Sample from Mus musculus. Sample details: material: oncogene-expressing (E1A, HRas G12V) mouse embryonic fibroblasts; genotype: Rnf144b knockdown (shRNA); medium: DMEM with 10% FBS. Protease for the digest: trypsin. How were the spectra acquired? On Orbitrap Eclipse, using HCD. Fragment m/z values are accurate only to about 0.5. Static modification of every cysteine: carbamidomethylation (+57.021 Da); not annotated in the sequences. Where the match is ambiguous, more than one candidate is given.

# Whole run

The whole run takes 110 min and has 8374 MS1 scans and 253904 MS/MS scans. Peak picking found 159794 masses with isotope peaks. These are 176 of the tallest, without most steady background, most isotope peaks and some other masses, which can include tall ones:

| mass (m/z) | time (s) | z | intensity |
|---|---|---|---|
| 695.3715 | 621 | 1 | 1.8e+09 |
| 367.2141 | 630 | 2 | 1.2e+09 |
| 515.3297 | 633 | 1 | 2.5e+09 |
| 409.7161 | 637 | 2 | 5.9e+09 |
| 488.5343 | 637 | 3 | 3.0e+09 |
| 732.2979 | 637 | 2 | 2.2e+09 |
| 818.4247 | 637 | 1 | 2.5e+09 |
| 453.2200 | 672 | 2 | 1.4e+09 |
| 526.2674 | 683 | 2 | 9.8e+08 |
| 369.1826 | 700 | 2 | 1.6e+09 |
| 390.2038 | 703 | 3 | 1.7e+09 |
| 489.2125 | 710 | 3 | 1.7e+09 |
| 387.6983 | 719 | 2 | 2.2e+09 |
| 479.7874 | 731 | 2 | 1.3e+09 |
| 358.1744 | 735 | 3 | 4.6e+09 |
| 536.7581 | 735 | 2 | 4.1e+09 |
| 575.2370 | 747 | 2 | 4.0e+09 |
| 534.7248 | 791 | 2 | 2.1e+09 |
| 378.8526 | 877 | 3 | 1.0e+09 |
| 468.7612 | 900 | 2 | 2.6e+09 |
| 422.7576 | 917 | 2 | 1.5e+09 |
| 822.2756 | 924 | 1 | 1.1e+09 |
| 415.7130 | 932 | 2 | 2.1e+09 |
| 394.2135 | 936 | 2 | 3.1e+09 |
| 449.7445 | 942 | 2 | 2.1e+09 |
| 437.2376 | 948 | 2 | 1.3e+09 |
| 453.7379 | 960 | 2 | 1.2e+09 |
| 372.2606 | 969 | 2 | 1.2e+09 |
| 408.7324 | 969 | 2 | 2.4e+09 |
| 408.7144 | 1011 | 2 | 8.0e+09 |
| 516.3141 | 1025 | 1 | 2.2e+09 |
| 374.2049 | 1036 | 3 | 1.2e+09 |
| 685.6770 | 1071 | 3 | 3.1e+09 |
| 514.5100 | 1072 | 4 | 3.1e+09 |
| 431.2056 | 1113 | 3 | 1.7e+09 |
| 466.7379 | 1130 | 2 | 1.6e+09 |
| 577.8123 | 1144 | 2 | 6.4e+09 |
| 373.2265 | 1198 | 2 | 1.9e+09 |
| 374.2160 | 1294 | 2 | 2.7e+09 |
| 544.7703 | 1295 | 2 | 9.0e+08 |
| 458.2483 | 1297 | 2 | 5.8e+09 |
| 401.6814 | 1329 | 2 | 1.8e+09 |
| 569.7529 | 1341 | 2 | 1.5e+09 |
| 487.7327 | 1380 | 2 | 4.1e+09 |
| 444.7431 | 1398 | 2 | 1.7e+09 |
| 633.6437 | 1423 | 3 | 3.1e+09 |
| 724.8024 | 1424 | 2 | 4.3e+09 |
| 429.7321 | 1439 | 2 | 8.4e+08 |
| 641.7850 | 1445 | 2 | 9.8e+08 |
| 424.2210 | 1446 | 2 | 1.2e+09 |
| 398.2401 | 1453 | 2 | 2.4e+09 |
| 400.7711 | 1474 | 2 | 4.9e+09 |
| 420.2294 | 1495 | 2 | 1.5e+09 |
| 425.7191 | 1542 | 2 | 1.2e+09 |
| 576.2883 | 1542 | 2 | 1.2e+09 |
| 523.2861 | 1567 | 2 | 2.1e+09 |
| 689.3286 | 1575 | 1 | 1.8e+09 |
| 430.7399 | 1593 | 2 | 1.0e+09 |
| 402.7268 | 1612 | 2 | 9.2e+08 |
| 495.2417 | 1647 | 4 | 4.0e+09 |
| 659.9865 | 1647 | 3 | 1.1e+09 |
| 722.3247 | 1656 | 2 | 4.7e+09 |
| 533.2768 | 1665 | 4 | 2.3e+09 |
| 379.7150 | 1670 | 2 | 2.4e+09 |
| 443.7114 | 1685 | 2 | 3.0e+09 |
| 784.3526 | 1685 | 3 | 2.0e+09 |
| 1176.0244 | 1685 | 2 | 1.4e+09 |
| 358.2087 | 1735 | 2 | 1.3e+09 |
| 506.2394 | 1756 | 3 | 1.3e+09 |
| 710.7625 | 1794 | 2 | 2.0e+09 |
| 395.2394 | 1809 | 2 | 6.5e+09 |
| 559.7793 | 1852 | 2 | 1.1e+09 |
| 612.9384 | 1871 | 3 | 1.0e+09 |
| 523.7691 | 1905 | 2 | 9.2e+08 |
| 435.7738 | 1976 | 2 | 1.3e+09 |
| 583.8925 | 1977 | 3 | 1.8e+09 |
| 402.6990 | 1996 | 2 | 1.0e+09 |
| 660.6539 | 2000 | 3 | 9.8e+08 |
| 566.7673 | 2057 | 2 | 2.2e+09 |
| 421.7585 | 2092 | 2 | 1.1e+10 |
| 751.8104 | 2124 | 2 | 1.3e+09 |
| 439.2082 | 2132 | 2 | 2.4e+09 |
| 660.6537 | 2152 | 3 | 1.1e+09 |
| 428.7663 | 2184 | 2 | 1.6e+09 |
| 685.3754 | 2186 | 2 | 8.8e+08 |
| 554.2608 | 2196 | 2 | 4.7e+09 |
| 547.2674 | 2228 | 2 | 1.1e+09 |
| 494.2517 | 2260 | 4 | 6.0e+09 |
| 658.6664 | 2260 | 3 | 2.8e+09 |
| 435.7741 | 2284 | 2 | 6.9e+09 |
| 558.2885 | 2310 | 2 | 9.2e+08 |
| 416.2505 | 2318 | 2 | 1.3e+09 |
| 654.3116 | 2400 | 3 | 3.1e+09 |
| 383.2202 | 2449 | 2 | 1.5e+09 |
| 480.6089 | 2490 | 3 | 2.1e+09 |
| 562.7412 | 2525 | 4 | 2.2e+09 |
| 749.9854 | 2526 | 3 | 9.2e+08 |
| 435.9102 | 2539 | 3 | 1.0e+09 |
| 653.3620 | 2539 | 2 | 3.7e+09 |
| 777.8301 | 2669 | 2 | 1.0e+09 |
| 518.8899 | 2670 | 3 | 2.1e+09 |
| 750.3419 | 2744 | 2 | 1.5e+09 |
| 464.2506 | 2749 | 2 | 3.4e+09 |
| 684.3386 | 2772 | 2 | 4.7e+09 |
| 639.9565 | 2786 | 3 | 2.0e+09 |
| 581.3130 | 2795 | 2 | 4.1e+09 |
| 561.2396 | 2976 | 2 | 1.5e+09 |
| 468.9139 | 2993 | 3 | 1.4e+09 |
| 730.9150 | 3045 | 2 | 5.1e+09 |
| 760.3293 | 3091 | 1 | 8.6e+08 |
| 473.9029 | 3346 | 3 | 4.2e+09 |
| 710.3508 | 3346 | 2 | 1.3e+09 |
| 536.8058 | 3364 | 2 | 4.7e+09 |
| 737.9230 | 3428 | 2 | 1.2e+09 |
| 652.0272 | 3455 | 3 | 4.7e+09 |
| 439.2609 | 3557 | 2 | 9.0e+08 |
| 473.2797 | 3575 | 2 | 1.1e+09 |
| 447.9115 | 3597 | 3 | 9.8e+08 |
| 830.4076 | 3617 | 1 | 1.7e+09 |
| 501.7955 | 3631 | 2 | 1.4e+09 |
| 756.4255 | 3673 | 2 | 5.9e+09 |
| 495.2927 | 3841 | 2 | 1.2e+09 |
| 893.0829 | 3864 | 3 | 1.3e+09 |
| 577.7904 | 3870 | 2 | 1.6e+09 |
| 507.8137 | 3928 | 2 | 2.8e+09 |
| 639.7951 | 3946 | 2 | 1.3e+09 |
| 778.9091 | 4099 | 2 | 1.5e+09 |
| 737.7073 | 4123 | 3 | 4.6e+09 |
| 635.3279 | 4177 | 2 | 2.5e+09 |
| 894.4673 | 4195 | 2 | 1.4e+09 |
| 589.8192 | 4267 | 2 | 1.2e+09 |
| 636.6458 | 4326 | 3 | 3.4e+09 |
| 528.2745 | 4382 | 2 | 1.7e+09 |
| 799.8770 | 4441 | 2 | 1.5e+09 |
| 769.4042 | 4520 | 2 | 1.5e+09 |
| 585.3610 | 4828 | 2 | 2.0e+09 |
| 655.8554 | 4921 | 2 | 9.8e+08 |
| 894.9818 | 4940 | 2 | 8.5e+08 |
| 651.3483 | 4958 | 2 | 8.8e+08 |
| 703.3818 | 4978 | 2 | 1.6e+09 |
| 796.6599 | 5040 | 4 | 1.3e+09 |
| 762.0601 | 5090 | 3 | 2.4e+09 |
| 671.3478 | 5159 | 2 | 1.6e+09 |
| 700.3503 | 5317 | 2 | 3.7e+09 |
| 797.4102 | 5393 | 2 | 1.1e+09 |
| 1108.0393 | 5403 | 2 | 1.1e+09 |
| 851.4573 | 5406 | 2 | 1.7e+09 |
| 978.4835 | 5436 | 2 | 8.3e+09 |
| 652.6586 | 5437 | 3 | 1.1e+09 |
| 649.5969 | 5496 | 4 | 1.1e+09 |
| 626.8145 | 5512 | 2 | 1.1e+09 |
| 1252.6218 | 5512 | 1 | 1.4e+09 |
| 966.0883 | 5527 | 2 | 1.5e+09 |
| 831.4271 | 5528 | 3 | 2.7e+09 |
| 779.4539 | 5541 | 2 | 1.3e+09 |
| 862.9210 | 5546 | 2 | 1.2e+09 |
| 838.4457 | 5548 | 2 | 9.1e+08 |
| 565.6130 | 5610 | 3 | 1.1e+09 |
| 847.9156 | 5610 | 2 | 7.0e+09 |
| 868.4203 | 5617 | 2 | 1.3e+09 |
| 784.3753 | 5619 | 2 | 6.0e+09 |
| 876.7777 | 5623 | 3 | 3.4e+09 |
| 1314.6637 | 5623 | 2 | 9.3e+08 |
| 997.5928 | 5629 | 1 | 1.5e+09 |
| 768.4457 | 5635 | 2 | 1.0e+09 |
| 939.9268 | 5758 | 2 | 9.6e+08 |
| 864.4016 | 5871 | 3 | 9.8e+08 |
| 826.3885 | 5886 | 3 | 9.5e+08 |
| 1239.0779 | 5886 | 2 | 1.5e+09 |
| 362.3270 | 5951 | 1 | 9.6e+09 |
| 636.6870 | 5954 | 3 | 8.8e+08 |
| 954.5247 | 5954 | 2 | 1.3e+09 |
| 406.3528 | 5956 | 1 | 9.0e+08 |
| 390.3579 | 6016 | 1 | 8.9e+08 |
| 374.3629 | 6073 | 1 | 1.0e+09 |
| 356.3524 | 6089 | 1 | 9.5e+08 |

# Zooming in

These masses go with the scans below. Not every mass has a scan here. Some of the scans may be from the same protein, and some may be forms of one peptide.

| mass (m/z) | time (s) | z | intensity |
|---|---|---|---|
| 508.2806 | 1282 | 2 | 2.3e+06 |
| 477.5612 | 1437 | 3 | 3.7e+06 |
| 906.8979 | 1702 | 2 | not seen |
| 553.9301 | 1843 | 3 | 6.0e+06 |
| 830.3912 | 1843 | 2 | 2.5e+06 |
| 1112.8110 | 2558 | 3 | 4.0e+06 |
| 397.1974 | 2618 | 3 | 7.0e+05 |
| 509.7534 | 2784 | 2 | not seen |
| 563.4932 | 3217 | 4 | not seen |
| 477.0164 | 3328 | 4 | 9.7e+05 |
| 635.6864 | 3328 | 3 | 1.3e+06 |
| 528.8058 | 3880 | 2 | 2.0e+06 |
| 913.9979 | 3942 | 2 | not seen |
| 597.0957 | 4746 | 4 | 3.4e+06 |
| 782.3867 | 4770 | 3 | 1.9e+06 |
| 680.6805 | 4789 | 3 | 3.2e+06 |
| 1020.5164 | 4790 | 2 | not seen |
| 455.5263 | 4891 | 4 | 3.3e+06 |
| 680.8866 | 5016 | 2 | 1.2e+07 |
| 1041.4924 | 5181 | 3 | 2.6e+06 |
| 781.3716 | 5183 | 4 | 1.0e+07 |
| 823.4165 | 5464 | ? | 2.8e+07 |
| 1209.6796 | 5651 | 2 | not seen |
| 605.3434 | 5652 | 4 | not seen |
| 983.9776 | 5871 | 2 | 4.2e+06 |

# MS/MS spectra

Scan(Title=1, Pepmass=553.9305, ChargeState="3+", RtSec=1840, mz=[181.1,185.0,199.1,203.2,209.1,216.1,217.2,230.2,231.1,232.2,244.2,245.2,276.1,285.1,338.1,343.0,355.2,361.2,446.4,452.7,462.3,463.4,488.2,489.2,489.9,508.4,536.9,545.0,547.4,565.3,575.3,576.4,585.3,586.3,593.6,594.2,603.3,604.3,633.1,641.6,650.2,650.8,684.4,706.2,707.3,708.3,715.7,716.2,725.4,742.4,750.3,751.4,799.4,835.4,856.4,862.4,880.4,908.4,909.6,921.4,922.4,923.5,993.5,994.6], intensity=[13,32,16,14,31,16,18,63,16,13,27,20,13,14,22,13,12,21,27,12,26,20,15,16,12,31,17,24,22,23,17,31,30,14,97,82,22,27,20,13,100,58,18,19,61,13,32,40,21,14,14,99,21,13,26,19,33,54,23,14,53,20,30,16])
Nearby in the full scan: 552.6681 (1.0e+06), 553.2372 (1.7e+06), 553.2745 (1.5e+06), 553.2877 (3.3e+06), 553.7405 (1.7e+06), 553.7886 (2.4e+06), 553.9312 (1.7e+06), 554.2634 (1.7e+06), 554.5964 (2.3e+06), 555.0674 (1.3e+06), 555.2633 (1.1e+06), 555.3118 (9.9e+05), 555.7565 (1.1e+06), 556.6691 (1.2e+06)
Candidate sequences:
#1 SAAMLGNSEDHTALSR	firm, 99%
Protein: Sorting nexin-2 (Snx2, Q9CWK8)
Explained peaks:
- y4+, 446.4
- y5+, 547.4
- y6+, 684.4
- y7+, 799.4
- y9++, 508.4
- y10++, 565.3
- y11++, 593.6
- y12++, 650.2
- y13++, 716.2
- y14++, 751.4
- b3+, 230.2
- b4+, 361.2
- y2-H2O+, 244.2

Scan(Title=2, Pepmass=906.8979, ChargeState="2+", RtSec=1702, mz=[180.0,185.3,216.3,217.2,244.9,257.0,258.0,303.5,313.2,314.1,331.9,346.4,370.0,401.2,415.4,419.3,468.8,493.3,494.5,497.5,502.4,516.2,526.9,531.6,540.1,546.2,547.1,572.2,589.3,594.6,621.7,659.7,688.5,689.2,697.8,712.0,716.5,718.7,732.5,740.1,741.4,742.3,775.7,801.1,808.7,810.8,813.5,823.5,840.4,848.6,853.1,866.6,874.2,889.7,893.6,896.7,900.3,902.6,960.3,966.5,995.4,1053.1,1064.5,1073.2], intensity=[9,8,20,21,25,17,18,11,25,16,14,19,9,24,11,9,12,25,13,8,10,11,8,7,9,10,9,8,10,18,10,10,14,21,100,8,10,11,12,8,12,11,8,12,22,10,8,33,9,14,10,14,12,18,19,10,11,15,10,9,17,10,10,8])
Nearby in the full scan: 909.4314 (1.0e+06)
Candidate sequences:
#1 DESSPSQSGDTQTFAQK	firm, 99%
Protein: Golgin subfamily A member 4 (Golga4, Q91VW5)
Explained peaks:
- y3+, 346.4
- y4+, 493.3
- y7+, 823.5
- y9+, 995.4
- y13++, 697.8
- y14++, 741.4
- b2+, 244.9
- b3+, 331.9
- b4+, 419.3
- b5+, 516.2
- y10-H2O+, 1064.5
- y15-H2O++, 775.7
- b4-H2O+, 401.2
- b11-H2O+, 1073.2

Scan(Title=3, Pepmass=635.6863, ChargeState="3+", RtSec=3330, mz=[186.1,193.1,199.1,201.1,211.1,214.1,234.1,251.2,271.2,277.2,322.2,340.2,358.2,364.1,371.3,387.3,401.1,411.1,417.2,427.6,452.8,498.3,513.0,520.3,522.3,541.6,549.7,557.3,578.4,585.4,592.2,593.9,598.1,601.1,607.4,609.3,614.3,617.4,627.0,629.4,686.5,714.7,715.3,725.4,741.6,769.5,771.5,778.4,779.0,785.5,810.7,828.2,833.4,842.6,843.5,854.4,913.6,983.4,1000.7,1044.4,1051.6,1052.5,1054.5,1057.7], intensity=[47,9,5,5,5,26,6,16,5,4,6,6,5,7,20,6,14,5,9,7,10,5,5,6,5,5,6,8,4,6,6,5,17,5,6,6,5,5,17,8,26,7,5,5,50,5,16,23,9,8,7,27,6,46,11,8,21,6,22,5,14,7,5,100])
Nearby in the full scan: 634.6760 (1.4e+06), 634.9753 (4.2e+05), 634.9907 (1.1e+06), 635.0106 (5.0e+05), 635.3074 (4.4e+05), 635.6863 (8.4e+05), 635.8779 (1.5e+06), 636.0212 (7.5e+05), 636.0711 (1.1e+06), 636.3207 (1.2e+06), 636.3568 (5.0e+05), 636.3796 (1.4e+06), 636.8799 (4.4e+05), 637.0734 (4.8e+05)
Candidate sequences:
#1 LHLLSSVTAELPEDKPR	firm, 99%
Protein: Queuine tRNA-ribosyltransferase accessory subunit 2 (Qtrt2, B8ZXI1)
Explained peaks:
- y6+, 741.6
- y6++, 371.3
- y7+, 854.4
- y8+, 983.4
- y9+, 1054.5
- y10++, 578.4
- y14++, 771.5
- y15++, 828.2
- y16+++, 598.1
- b2+, 251.2
- b3+, 364.1
- b10+, 1051.6
- y4-NH3+, 498.3
- b8-H2O++, 417.2
- b9-H2O++, 452.8
- b10+ isotope, 1052.5

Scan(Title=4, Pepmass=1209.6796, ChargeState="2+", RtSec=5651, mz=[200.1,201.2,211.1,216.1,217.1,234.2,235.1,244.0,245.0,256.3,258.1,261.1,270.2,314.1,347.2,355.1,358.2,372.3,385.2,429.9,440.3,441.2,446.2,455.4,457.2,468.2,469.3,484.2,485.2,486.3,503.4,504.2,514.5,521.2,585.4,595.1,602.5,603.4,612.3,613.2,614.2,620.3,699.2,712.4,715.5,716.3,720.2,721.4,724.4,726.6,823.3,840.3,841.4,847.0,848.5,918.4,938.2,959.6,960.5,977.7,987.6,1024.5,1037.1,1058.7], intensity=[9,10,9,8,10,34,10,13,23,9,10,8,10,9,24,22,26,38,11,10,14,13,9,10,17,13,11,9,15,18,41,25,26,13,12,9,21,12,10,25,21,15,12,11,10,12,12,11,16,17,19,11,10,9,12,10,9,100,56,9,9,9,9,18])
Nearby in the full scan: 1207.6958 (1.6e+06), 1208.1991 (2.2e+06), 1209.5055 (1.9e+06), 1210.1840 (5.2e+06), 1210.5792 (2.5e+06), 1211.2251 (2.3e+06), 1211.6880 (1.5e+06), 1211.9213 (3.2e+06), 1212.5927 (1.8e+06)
Candidate sequences:
#1 QDQIQQVVNHGLVPFLVGVLSK	firm, 99%
Protein: Importin subunit alpha-1 (Kpna2, P52293)
Explained peaks:
- y2+, 234.2
- y3+, 347.2
- y4+, 446.2
- y5+, 503.4
- y6+, 602.5
- y7+, 715.5
- y9+, 959.6
- y10+, 1058.7
- b2+, 244.0
- b3+, 372.3
- b4+, 485.2
- b5+, 613.2
- b7+, 840.3
- y2-NH3+, 217.1
- y5-NH3+, 486.3
- b3-NH3+, 355.1
- b4-NH3+, 468.2
- b6-NH3+, 724.4
- a4+, 457.2
- a2+ or y2-H2O+, 216.1
- y6-NH3+ or a5+, 585.4
- y9+ isotope, 960.5

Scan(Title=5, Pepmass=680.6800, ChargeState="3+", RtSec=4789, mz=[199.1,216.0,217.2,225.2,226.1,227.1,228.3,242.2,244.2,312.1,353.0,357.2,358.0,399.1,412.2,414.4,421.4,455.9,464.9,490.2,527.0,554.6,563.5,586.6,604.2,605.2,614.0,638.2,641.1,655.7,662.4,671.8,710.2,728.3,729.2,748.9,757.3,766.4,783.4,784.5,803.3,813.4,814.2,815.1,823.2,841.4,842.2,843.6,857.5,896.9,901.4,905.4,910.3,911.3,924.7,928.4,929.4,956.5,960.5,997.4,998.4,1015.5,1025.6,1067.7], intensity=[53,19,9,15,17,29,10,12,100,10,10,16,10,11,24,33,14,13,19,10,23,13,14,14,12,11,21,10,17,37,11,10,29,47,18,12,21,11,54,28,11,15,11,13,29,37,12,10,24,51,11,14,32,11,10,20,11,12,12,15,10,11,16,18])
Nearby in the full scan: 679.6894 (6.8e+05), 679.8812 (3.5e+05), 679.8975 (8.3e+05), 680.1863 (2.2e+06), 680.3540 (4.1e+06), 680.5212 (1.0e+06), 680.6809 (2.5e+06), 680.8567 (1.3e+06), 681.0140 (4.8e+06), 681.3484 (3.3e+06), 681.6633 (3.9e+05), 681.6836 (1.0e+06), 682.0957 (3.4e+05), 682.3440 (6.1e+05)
Candidate sequences:
#1 HSVDSDSLSSELQQLGLPK	firm, 99%
Protein: COMM domain-containing protein 4 (Commd4, Q9CQ02)
Explained peaks:
- y2+, 244.2
- y3+, 357.2
- y4+, 414.4
- y6+, 655.7
- y7+, 783.4
- y8+, 896.9
- y9+, 1025.6
- b2+, 225.2
- b6+, 641.1
- b7+, 728.3
- b8+, 841.4
- b9+, 928.4
- b9++, 464.9
- b10+, 1015.5
- b14++, 757.3
- y2-H2O+, 226.1
- y2-NH3+, 227.1
- b7-H2O+, 710.2
- b9-H2O++, 455.9
- b7+ isotope, 729.2
- y7+ isotope, 784.5
- b9+ isotope, 929.4

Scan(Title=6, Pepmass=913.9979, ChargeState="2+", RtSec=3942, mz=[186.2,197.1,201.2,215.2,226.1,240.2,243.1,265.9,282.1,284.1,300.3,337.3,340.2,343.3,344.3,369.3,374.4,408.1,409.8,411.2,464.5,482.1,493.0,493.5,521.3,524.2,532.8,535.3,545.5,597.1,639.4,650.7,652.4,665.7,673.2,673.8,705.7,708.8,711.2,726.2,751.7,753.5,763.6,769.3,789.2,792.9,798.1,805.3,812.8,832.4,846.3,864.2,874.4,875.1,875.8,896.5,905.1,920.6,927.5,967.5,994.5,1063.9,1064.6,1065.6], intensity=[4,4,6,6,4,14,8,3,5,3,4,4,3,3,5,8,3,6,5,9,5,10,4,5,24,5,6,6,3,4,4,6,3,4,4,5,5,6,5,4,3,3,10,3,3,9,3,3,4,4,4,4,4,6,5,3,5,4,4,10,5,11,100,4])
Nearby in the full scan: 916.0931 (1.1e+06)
Candidate sequences:
#1 EIPAAPALPPTPTPTPEK	good, 90%
Protein: Protein PRRC2A (Prrc2a, Q7TSC1)
Explained peaks:
- y9+, 967.5
- y10+, 1064.6
- y16++, 792.9
- b2+, 243.1
- b3+, 340.2
- b4+, 411.2
- b5+, 482.1
- b8+, 763.6
- a2+, 215.2
- y10+ isotope, 1065.6

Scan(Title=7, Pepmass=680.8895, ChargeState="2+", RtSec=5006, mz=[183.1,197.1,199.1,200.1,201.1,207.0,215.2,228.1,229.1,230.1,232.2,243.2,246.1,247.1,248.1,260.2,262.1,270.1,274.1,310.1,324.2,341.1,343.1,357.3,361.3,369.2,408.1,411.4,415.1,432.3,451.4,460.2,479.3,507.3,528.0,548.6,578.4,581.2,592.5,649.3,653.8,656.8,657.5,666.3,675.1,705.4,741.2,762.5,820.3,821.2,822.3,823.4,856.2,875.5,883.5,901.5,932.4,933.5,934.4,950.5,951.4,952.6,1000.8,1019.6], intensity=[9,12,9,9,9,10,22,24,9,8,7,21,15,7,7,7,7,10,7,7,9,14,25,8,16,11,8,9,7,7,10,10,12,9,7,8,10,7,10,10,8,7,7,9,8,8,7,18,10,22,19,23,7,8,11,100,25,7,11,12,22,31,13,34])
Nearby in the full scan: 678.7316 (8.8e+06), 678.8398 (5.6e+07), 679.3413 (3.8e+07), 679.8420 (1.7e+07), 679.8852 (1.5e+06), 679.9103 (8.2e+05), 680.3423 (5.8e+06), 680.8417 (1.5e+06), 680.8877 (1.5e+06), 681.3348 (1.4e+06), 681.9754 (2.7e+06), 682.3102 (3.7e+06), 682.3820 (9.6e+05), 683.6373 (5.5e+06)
Candidate sequences:
#1 EIVSGLLAAVSSSK	firm, 99%
Protein: Protein ITPRID2 (Itprid2, Q922B9)
Explained peaks:
- y4+, 408.1
- y5+, 507.3
- y6+, 578.4
- y7+, 649.3
- y8+, 762.5
- y9+, 875.5
- y11+, 1019.6
- b2+, 243.2
- b3-H2O+, 324.2
- a2+, 215.2

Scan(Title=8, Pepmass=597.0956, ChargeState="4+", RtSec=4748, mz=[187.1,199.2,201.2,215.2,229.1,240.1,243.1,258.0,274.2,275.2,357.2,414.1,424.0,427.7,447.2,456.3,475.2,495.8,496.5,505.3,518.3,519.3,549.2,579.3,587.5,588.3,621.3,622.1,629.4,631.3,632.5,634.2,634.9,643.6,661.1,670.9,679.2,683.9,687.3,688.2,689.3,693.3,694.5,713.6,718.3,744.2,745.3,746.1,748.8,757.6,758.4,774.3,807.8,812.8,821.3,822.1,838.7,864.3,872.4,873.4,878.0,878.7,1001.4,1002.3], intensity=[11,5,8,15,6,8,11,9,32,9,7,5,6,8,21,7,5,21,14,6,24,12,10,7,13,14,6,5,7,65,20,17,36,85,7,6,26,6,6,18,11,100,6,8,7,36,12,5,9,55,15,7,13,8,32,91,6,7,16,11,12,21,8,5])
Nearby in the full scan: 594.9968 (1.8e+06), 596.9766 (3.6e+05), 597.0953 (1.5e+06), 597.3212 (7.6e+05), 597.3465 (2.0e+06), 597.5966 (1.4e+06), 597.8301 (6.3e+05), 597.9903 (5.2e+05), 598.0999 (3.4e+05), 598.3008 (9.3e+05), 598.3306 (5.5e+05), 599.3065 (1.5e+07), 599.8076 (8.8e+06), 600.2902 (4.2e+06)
Candidate sequences:
#1 RVVLPTRPAPPTVEQILEDVR	good, 90%
Protein: UPF0449 protein C19orf25 homolog (Q9D7E4)
Explained peaks:
- y2+, 274.2
- y4+, 518.3
- y5+, 631.3
- y7+, 872.4
- y8+, 1001.4
- b9++, 495.8
- b12++, 643.6
- b13++, 693.3
- b14++, 757.6
- b15++, 821.3
- b16++, 878.0
- b13-H2O++, 683.9
- b12-H2O++ or b12-NH3++, 634.9
- y7+ isotope, 873.4
- y8+ isotope, 1002.3

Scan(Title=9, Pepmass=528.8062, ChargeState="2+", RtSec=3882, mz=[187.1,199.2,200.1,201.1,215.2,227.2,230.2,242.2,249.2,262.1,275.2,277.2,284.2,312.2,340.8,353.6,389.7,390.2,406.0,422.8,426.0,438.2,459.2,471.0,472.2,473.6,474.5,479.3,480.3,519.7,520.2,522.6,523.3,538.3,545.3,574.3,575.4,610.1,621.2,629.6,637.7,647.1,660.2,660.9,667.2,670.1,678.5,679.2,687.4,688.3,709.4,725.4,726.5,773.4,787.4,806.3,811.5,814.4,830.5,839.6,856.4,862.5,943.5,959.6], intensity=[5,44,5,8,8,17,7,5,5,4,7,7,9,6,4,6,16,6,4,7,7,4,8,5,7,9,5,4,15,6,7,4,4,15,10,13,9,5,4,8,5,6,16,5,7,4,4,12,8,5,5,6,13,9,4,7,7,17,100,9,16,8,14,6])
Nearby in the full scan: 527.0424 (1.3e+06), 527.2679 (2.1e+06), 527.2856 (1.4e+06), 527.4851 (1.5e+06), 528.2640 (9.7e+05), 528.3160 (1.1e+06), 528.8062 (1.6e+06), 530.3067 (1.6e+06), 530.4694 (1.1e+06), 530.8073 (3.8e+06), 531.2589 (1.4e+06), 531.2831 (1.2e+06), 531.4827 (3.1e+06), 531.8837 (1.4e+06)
Candidate sequences:
#1 LLGLDEQLR	firm, 98%
Protein: Protein ITPRID2 (Itprid2, Q922B9)
Explained peaks:
- y4+, 545.3
- y5+, 660.2
- y6+, 773.4
- y7+, 830.5
- y8+, 943.5
- y8++, 472.2
- b2+, 227.2
- b3+, 284.2
- a2+, 199.2

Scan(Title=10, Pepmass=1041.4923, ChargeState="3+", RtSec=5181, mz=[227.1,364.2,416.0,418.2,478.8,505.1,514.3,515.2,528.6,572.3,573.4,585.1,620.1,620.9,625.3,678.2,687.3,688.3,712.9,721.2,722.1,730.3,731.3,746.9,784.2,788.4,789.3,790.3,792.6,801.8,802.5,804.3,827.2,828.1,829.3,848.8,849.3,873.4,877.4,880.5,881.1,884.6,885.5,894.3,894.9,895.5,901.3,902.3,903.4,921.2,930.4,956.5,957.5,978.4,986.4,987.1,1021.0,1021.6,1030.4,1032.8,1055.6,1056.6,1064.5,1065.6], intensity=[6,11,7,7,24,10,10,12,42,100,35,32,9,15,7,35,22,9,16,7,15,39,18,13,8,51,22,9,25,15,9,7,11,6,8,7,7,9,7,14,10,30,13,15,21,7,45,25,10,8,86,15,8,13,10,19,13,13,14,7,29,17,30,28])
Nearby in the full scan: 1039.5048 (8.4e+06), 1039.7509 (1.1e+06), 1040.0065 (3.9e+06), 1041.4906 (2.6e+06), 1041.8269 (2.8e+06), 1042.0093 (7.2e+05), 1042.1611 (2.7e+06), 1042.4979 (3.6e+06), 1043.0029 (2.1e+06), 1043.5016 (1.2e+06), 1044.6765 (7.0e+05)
Candidate sequences:
#1 LLHHNDPEVLADSCWAISYLTDGPNER	firm, 99%
Protein: Importin subunit alpha-1 (Kpna2, P52293)
Explained peaks:
- y3+, 418.2
- y4+, 515.2
- y5+, 572.3
- y6+, 687.3
- y7+, 788.4
- y8+, 901.3
- y9+, 1064.5
- y17++, 978.4
- b2+, 227.1
- b3+, 364.2
- b6+, 730.3
- b8+, 956.5
- b8++, 478.8
- b9+, 1055.6
- b9++, 528.6
- b10++, 585.1
- b12++, 678.2
- b13++, 721.2
- b15++, 894.9
- b16++, 930.4
- b17++, 986.4
- b18-H2O++, 1021.0
- y5+ isotope, 573.4
- y6+ isotope, 688.3
- b6+ isotope, 731.3
- y7+ isotope, 789.3
- y8+ isotope, 902.3
- b8+ isotope, 957.5
- b9+ isotope, 1056.6

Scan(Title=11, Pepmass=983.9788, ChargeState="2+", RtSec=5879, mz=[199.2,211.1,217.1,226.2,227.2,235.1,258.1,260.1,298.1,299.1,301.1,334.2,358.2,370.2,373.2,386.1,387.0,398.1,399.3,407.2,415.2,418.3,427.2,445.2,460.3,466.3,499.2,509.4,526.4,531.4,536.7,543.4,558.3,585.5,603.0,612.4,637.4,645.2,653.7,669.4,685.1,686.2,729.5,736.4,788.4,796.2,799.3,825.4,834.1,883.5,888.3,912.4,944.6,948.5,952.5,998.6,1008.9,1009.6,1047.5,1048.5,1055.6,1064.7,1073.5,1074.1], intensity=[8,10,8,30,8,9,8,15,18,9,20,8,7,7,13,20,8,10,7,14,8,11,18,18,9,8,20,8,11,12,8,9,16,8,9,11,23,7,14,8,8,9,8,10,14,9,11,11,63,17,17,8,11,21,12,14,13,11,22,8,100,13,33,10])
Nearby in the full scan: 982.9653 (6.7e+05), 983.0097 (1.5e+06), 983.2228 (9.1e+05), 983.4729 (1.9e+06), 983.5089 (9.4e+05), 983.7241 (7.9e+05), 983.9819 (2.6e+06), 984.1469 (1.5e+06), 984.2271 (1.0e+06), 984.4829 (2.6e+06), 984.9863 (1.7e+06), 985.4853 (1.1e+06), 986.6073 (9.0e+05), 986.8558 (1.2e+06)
Candidate sequences:
#1 ADNPQCLLGDFVTEFLK	firm, 99%
Protein: Rab3 GTPase-activating protein catalytic subunit (Rab3gap1, Q80UJ7)
Explained peaks:
- y2+, 260.1
- y3+, 407.2
- y5+, 637.4
- y6+, 736.4
- y7+, 883.5
- y8+, 998.6
- y9+, 1055.6
- y14++, 834.1
- y16++, 948.5
- b3+, 301.1
- b4+, 398.1
- b5+, 526.4
- b6+, 686.2
- b7+, 799.3
- b8+, 912.4
- b5-NH3+, 509.4
- b9-NH3+, 952.5
- a4+, 370.2

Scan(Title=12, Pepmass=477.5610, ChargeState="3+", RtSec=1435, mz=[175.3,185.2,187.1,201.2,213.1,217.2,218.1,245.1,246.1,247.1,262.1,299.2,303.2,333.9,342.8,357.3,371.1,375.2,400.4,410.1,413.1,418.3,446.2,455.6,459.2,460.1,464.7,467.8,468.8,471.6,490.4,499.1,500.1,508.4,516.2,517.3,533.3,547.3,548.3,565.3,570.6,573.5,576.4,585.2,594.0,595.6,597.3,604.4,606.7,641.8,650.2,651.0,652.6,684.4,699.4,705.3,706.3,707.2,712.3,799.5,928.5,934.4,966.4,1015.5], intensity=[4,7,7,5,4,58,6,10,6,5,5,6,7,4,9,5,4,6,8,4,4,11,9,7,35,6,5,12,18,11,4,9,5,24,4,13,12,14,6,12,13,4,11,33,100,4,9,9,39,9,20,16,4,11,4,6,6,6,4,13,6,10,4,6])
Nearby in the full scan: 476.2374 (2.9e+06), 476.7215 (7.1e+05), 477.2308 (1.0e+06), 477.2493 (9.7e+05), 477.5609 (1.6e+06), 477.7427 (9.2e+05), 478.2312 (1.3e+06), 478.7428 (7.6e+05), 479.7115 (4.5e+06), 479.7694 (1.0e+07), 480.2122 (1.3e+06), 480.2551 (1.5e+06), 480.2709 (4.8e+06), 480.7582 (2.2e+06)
Relative to scan 1, the neutral mass is about 229.11 Da lighter. Recurring here: scan 1's y4+, y5+, y6+, y7+, y9++, y10++, y11++ and y12++.
Candidate sequences:
#1 MLGNSEDHTALSR	firm, 99%
Protein: Sorting nexin-2 (Snx2, Q9CWK8)
Explained peaks:
- y1+, 175.3
- y2+, 262.1
- y3+, 375.2
- y4+, 446.2
- y5+, 547.3
- y6+, 684.4
- y6++, 342.8
- y7+, 799.5
- y7++, 400.4
- y8+, 928.5
- y8++, 464.7
- y9+, 1015.5
- y9++, 508.4
- y10++, 565.3
- y11++, 594.0
- y12++, 650.2
- b2+, 245.1
- b11++, 585.2
- y3-H2O+, 357.3
- b11-H2O++, 576.4
- a2+, 217.2
- p-H2O+++, 471.6
- y5+ isotope, 548.3

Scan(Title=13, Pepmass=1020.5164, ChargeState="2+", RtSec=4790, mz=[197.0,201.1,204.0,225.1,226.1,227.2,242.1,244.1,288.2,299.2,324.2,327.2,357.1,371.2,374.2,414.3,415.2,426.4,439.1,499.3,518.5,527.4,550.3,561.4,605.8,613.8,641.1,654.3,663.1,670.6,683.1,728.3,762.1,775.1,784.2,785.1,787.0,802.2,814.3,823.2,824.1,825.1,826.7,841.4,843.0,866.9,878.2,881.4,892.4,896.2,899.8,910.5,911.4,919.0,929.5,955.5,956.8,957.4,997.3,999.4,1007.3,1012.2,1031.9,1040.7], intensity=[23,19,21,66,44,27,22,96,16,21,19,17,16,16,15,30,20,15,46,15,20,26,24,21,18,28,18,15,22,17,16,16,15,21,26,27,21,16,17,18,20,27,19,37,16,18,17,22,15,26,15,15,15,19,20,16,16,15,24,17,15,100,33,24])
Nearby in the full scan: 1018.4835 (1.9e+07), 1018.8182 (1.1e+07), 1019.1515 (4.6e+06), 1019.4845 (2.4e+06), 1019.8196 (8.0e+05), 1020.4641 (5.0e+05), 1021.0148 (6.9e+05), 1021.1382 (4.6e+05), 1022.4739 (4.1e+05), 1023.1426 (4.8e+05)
The same neutral mass as scan 5, in a different charge state and at about the same time. The peaks in common include that scan's b2+, b6+, b7+, b8+, y2+, y3+ and y4+.
Candidate sequences:
#1 HSVDSDSLSSELQQLGLPK	firm, 99%
Protein: COMM domain-containing protein 4 (Commd4, Q9CQ02)
Explained peaks:
- y2+, 244.1
- y3+, 357.1
- y4+, 414.3
- y5+, 527.4
- b2+, 225.1
- b3+, 324.2
- b4+, 439.1
- b6+, 641.1
- b7+, 728.3
- b8+, 841.4
- b9-H2O+, 910.5
- b10-H2O+, 997.3
- a2+, 197.0

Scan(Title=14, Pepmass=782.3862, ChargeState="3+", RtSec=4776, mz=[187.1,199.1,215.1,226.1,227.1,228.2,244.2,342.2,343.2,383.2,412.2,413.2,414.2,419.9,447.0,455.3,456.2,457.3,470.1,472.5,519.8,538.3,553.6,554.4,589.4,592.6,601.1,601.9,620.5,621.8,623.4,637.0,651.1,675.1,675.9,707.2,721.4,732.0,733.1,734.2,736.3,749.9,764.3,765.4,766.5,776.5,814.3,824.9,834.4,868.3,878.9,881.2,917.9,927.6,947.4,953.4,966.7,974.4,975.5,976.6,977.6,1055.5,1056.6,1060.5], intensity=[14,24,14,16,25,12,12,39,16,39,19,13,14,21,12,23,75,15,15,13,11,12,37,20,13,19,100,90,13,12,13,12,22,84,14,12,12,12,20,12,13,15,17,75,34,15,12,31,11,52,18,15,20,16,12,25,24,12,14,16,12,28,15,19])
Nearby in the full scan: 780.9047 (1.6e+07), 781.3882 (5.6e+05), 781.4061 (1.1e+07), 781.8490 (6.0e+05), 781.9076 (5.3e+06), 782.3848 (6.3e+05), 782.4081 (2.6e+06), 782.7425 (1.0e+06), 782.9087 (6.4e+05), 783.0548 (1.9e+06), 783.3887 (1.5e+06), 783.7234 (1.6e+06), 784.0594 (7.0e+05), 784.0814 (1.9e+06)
Candidate sequences:
#1 GAPAQDPVFTALAPEDPPDPSPR	good, 90%
Protein: UPF0449 protein C19orf25 homolog (Q9D7E4)
Explained peaks:
- y4+, 456.2
- y7+, 765.4
- y7++, 383.2
- y11++, 589.4
- y14++, 732.0
- y20++, 1060.5
- b3+, 226.1
- b8+, 736.3
- b11+, 1055.5
- b13++, 620.5
- y3-NH3+, 342.2
- p-H2O+++, 776.5
- y4+ isotope, 457.3
- y7+ isotope, 766.5
- b11+ isotope, 1056.6

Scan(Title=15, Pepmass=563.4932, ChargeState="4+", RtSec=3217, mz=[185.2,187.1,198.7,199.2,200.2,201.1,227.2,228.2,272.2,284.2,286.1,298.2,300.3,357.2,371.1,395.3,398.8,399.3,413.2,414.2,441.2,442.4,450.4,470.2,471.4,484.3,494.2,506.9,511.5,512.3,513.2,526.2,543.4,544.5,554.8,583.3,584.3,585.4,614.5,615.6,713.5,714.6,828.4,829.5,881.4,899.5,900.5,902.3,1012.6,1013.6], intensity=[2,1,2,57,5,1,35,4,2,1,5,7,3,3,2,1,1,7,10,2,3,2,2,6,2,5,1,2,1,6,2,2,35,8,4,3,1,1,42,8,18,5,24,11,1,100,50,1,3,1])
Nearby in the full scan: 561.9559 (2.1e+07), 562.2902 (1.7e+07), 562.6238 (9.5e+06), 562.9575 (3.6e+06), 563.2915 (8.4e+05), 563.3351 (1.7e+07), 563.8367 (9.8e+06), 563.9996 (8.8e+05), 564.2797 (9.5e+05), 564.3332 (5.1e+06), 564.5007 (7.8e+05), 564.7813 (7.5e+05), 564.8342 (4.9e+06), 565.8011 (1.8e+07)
Candidate sequences:
#1 EAAPDTGAEPSPEDSDPTYSSK	good, 90%
Protein: Cell cycle and apoptosis regulator protein 2 (Ccar2, Q8VDP4)
Explained peaks:
- y7++, 399.3
- b3+, 272.2
- b8+, 713.5
- a7+, 614.5
- b8+ isotope, 714.6

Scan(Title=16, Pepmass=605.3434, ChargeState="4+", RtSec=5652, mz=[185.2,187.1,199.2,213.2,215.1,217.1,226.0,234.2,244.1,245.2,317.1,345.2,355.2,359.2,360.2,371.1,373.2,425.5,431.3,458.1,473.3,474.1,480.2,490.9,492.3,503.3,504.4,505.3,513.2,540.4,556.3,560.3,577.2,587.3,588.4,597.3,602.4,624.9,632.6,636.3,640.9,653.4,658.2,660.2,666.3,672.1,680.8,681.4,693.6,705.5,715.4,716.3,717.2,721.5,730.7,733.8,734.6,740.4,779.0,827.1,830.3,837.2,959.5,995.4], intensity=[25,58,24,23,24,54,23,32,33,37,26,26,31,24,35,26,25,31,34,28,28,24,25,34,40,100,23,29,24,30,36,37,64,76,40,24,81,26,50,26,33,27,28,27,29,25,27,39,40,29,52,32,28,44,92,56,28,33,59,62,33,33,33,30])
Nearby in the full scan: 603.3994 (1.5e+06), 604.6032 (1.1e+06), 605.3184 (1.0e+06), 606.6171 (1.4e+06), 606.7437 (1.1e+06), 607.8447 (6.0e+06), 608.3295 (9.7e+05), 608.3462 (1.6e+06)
Same neutral mass as scan 4, at another charge and at about the same time. Recurring here: scan 4's b2+, y2+, y5+, y6+, y7+ and y9+.
Candidate sequences:
#1 QDQIQQVVNHGLVPFLVGVLSK	good, 90%
Protein: Importin subunit alpha-1 (Kpna2, P52293)
Explained peaks:
- y2+, 234.2
- y5+, 503.3
- y6+, 602.4
- y7+, 715.4
- y9+, 959.5
- y14++, 740.4
- y16+++, 560.3
- b2+, 244.1
- b12++, 680.8
- b13++, 730.7
- b14++, 779.0
- b2-H2O+, 226.0
- b12-H2O++, 672.1
- y5+ isotope, 504.4
- y7+ isotope, 716.3

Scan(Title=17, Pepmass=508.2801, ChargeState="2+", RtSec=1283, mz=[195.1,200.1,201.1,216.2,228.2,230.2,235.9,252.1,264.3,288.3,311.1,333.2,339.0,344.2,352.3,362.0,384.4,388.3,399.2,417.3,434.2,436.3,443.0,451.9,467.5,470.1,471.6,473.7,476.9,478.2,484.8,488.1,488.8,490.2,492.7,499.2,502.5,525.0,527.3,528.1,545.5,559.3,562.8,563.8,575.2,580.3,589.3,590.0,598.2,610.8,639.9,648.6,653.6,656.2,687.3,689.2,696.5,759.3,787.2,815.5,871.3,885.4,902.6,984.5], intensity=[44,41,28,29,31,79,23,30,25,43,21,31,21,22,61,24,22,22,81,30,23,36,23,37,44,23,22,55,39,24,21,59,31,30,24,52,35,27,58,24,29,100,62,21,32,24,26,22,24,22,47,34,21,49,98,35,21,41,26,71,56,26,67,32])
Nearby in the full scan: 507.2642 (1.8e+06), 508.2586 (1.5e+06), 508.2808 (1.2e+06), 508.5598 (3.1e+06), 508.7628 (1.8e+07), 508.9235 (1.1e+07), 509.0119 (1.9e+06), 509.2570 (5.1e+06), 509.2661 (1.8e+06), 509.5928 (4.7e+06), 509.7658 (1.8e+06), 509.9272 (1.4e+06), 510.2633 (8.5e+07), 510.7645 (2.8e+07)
Candidate sequences:
#1 LSQQAAELR	firm, 99%
Protein: Golgin subfamily A member 4 (Golga4, Q91VW5)
Explained peaks:
- y2+, 288.3
- y3+, 417.3
- y4+, 488.1
- y5+, 559.3
- y6+, 687.3
- y6++, 344.2
- y7+, 815.5
- y8+, 902.6
- y8++, 451.9
- y8-NH3+, 885.4
- b3-H2O+, 311.1
- p-H2O++, 499.2

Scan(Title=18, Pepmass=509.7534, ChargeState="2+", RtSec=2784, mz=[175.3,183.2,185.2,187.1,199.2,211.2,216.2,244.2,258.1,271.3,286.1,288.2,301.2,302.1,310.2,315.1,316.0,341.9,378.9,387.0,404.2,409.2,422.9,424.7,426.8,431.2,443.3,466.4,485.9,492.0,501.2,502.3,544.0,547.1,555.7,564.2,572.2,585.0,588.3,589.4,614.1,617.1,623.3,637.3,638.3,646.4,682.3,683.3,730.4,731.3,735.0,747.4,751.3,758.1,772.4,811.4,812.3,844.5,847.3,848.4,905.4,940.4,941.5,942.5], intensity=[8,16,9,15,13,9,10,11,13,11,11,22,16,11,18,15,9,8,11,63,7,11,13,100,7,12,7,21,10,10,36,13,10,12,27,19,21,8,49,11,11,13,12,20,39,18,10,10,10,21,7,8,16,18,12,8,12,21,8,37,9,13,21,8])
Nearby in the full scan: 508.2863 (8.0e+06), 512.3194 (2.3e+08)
Candidate sequences:
#1 IASDCSLPR	good, 90%
Protein: Sodium channel protein type 4 subunit alpha (Scn4a, Q9ER60)
Explained peaks:
- y1+, 175.3
- y8+, 905.4
- b2+, 185.2
- b4+, 387.0
- b5+, 547.1
- b8+, 844.5
- a3+, 244.2
- y6+ or b7+, 747.4
- p-H2O++, 501.2

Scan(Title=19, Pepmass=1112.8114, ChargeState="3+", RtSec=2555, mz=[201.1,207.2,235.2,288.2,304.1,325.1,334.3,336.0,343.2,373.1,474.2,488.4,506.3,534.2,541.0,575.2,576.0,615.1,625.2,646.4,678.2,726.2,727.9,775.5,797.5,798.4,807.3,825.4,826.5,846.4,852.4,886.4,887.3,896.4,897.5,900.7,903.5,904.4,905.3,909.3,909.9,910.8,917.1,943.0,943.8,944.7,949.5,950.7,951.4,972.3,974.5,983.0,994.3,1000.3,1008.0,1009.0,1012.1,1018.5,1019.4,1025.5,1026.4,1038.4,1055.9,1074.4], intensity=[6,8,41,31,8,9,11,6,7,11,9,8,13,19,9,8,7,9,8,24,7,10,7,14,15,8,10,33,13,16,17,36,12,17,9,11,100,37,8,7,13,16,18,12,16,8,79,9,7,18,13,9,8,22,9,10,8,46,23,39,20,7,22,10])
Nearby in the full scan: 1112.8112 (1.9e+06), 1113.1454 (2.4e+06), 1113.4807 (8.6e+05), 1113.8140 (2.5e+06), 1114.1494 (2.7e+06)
Candidate sequences:
#1 TAMSTPHVAEPAENEHDEQDEN[Deamidated]GAEASAELR	fair, 80%
#2 TAMSTPHVAEPAEN[Deamidated]EHDEQDENGAEASAELR	speculative, 15%
Protein: Moesin (Msn, P26041)
Explained peaks, assuming the first:
- y2+, 288.2
- y4+, 488.4
- y5+, 575.2
- y6+, 646.4
- y7+, 775.5
- y8+, 846.4
- y9+, 903.5
- y10+, 1018.5
- y16++, 886.4
- y18++, 1008.0
- y26+++, 949.5
- y27+++, 983.0
- y28+++, 1012.1
- b3+, 304.1
- b7+, 726.2
- b8+, 825.4
- b9+, 896.4
- b10+, 1025.5
- b16++, 852.4
- b17++, 909.3
- b19++, 1038.4
- b4-H2O+, 373.1
- b5-H2O+, 474.2
- b8-H2O+, 807.3
- b8+ isotope, 826.5
- b9+ isotope, 897.5
- y9+ isotope, 904.4
- y10+ isotope, 1019.4
- b10+ isotope, 1026.4

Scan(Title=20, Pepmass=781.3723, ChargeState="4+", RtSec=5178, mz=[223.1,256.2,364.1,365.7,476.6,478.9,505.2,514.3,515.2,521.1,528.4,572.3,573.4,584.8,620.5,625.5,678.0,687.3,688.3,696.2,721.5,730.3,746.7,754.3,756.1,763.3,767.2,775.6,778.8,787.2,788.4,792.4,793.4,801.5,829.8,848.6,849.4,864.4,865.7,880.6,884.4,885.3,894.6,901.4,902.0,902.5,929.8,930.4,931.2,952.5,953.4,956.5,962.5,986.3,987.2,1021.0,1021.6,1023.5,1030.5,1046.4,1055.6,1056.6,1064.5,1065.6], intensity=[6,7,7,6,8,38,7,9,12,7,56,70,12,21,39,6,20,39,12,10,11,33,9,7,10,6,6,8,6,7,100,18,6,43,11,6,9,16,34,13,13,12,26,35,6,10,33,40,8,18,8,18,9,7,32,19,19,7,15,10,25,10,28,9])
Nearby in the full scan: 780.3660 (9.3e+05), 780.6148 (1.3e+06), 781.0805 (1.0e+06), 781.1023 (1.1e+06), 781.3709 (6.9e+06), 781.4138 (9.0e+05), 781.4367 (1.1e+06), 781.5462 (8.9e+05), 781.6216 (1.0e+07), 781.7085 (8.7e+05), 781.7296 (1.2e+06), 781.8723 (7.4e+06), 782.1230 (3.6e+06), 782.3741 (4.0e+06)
Same neutral mass as scan 10, at another charge and at about the same time. The peaks in common include that scan's b16++, b17++, y4+, y5+, y6+, y7+, y8+ and y9+.
Candidate sequences:
#1 LLHHNDPEVLADSCWAISYLTDGPNER	firm, 99%
Protein: Importin subunit alpha-1 (Kpna2, P52293)
Explained peaks:
- y4+, 515.2
- y5+, 572.3
- y6+, 687.3
- y7+, 788.4
- y8+, 901.4
- y9+, 1064.5
- b3+, 364.1
- b6+, 730.3
- b6++, 365.7
- b8+, 956.5
- b8++, 478.9
- b9+, 1055.6
- b9++, 528.4
- b10++, 584.8
- b12++, 678.0
- b13++, 721.5
- b14++, 801.5
- b15++, 894.6
- b16++, 930.4
- b17++, 986.3
- y8-NH3+, 884.4
- b14-H2O++, 792.4
- b18-H2O++, 1021.0
- b11++ or b16+++, 620.5
- y5+ isotope, 573.4
- y6+ isotope, 688.3
- b9+ isotope, 1056.6
- y9+ isotope, 1065.6

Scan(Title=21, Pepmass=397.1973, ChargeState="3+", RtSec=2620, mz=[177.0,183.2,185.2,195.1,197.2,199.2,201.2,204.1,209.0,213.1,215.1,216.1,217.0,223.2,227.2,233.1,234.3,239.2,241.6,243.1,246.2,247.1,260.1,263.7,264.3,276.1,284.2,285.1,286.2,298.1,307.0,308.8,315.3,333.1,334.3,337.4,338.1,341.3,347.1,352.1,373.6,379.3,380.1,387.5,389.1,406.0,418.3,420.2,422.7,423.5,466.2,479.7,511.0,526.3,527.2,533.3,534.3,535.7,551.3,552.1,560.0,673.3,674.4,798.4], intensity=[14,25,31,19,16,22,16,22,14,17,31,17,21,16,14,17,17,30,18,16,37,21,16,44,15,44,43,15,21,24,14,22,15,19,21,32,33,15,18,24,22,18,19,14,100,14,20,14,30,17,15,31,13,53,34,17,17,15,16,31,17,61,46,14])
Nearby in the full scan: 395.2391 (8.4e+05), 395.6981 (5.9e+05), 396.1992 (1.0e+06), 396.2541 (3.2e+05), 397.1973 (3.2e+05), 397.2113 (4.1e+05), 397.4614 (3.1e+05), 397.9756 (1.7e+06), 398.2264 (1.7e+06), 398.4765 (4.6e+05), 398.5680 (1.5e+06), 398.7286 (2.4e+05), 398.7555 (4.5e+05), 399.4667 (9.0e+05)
Candidate sequences:
#1 ACDGIFHLTR	firm, 99%
Protein: Obg-like ATPase 1 (Ola1, Q9CZ30)
Explained peaks:
- y2+, 276.1
- y3+, 389.1
- y4+, 526.3
- y4++, 263.7
- y5+, 673.3
- y5++, 337.4
- y8++, 479.7
- y9++, 560.0
- b3+, 347.1
- a2+, 204.1

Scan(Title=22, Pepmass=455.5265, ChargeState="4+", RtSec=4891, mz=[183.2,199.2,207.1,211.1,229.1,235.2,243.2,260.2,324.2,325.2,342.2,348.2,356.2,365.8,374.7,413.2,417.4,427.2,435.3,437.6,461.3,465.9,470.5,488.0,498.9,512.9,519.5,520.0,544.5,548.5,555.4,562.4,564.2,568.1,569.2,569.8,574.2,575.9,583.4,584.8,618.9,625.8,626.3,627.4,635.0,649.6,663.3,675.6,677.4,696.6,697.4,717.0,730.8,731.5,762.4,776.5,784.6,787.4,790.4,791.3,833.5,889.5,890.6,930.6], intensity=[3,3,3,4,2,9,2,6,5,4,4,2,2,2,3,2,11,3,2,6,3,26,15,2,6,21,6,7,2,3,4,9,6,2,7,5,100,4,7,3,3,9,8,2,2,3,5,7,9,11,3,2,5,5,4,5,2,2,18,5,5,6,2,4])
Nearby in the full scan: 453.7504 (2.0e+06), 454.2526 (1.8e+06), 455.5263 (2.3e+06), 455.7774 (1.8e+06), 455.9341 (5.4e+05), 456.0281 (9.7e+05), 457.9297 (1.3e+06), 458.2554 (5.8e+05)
Candidate sequences:
#1 VYRDELLPHILPLLK	firm, 99%
Protein: Transportin-1 (Tnpo1, Q8BFY9)
Explained peaks:
- y2+, 260.2
- y4+, 470.5
- y5+, 583.4
- y6+, 696.6
- y7+, 833.5
- y7++, 417.4
- y8+, 930.6
- y8++, 465.9
- y14+++, 574.2
- b5+, 663.3
- b6+, 776.5
- b7+, 889.5
- b9++, 562.4
- b10++, 618.9
- b11++, 675.6
- y2-NH3+, 243.2
- a2+, 235.2
- y6+ isotope, 697.4
- b7+ isotope, 890.6

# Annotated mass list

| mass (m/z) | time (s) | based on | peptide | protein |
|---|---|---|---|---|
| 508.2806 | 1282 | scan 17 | LSQQAAELR | Golga4 |
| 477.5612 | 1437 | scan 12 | MLGNSEDHTALSR | Snx2 |
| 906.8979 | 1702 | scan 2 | DESSPSQSGDTQTFAQK | Golga4 |
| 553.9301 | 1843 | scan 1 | SAAMLGNSEDHTALSR | Snx2 |
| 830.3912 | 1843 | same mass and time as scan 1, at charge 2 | SAAMLGNSEDHTALSR | Snx2 |
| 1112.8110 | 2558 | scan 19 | TAMSTPHVAEPAENEHDEQDEN[Deamidated]GAEASAELR (site uncertain) | Msn |
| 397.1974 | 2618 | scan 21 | ACDGIFHLTR | Ola1 |
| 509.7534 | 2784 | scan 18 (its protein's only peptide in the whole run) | IASDCSLPR | Scn4a (rests on one peptide) |
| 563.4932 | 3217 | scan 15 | EAAPDTGAEPSPEDSDPTYSSK | Ccar2 |
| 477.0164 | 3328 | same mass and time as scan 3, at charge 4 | LHLLSSVTAELPEDKPR | Qtrt2 |
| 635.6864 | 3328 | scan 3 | LHLLSSVTAELPEDKPR | Qtrt2 |
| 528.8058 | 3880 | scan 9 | LLGLDEQLR | Itprid2 |
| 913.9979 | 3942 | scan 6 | EIPAAPALPPTPTPTPEK | Prrc2a |
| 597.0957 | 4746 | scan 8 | RVVLPTRPAPPTVEQILEDVR | UPF0449 protein C19orf25 homolog (Q9D7E4) |
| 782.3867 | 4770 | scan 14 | GAPAQDPVFTALAPEDPPDPSPR | UPF0449 protein C19orf25 homolog (Q9D7E4) |
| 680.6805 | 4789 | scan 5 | HSVDSDSLSSELQQLGLPK | Commd4 |
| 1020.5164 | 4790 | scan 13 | HSVDSDSLSSELQQLGLPK | Commd4 |
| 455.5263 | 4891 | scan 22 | VYRDELLPHILPLLK | Tnpo1 |
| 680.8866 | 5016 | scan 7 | EIVSGLLAAVSSSK | Itprid2 |
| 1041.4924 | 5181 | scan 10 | LLHHNDPEVLADSCWAISYLTDGPNER | Kpna2 |
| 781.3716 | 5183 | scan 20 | LLHHNDPEVLADSCWAISYLTDGPNER | Kpna2 |
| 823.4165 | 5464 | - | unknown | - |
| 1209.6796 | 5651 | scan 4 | QDQIQQVVNHGLVPFLVGVLSK | Kpna2 |
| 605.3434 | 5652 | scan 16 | QDQIQQVVNHGLVPFLVGVLSK | Kpna2 |
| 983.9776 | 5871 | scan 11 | ADNPQCLLGDFVTEFLK | Rab3gap1 |

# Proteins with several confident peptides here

- Scans 1 and 12: 2 peptides of Sorting nexin-2 (Snx2, Q9CWK8). These scans cover residues 347-362 of its 519 residues.
- Scans 2 and 17: 2 peptides of Golgin subfamily A member 4 (Golga4, Q91VW5). These scans cover residues 70-86 and 1066-1074 of its 2238 residues.
- Scans 4, 10, 16 and 20: 2 peptides of Importin subunit alpha-1 (Kpna2, P52293). These scans cover residues 259-285 and 367-388 of its 529 residues.
- Scans 7 and 9: 2 peptides of Protein ITPRID2 (Itprid2, Q922B9). These scans cover residues 1022-1030 and 1230-1243 of its 1252 residues.
- Scans 8 and 14: 2 peptides of UPF0449 protein C19orf25 homolog (Q9D7E4). These scans cover residues 8-51 of its 109 residues.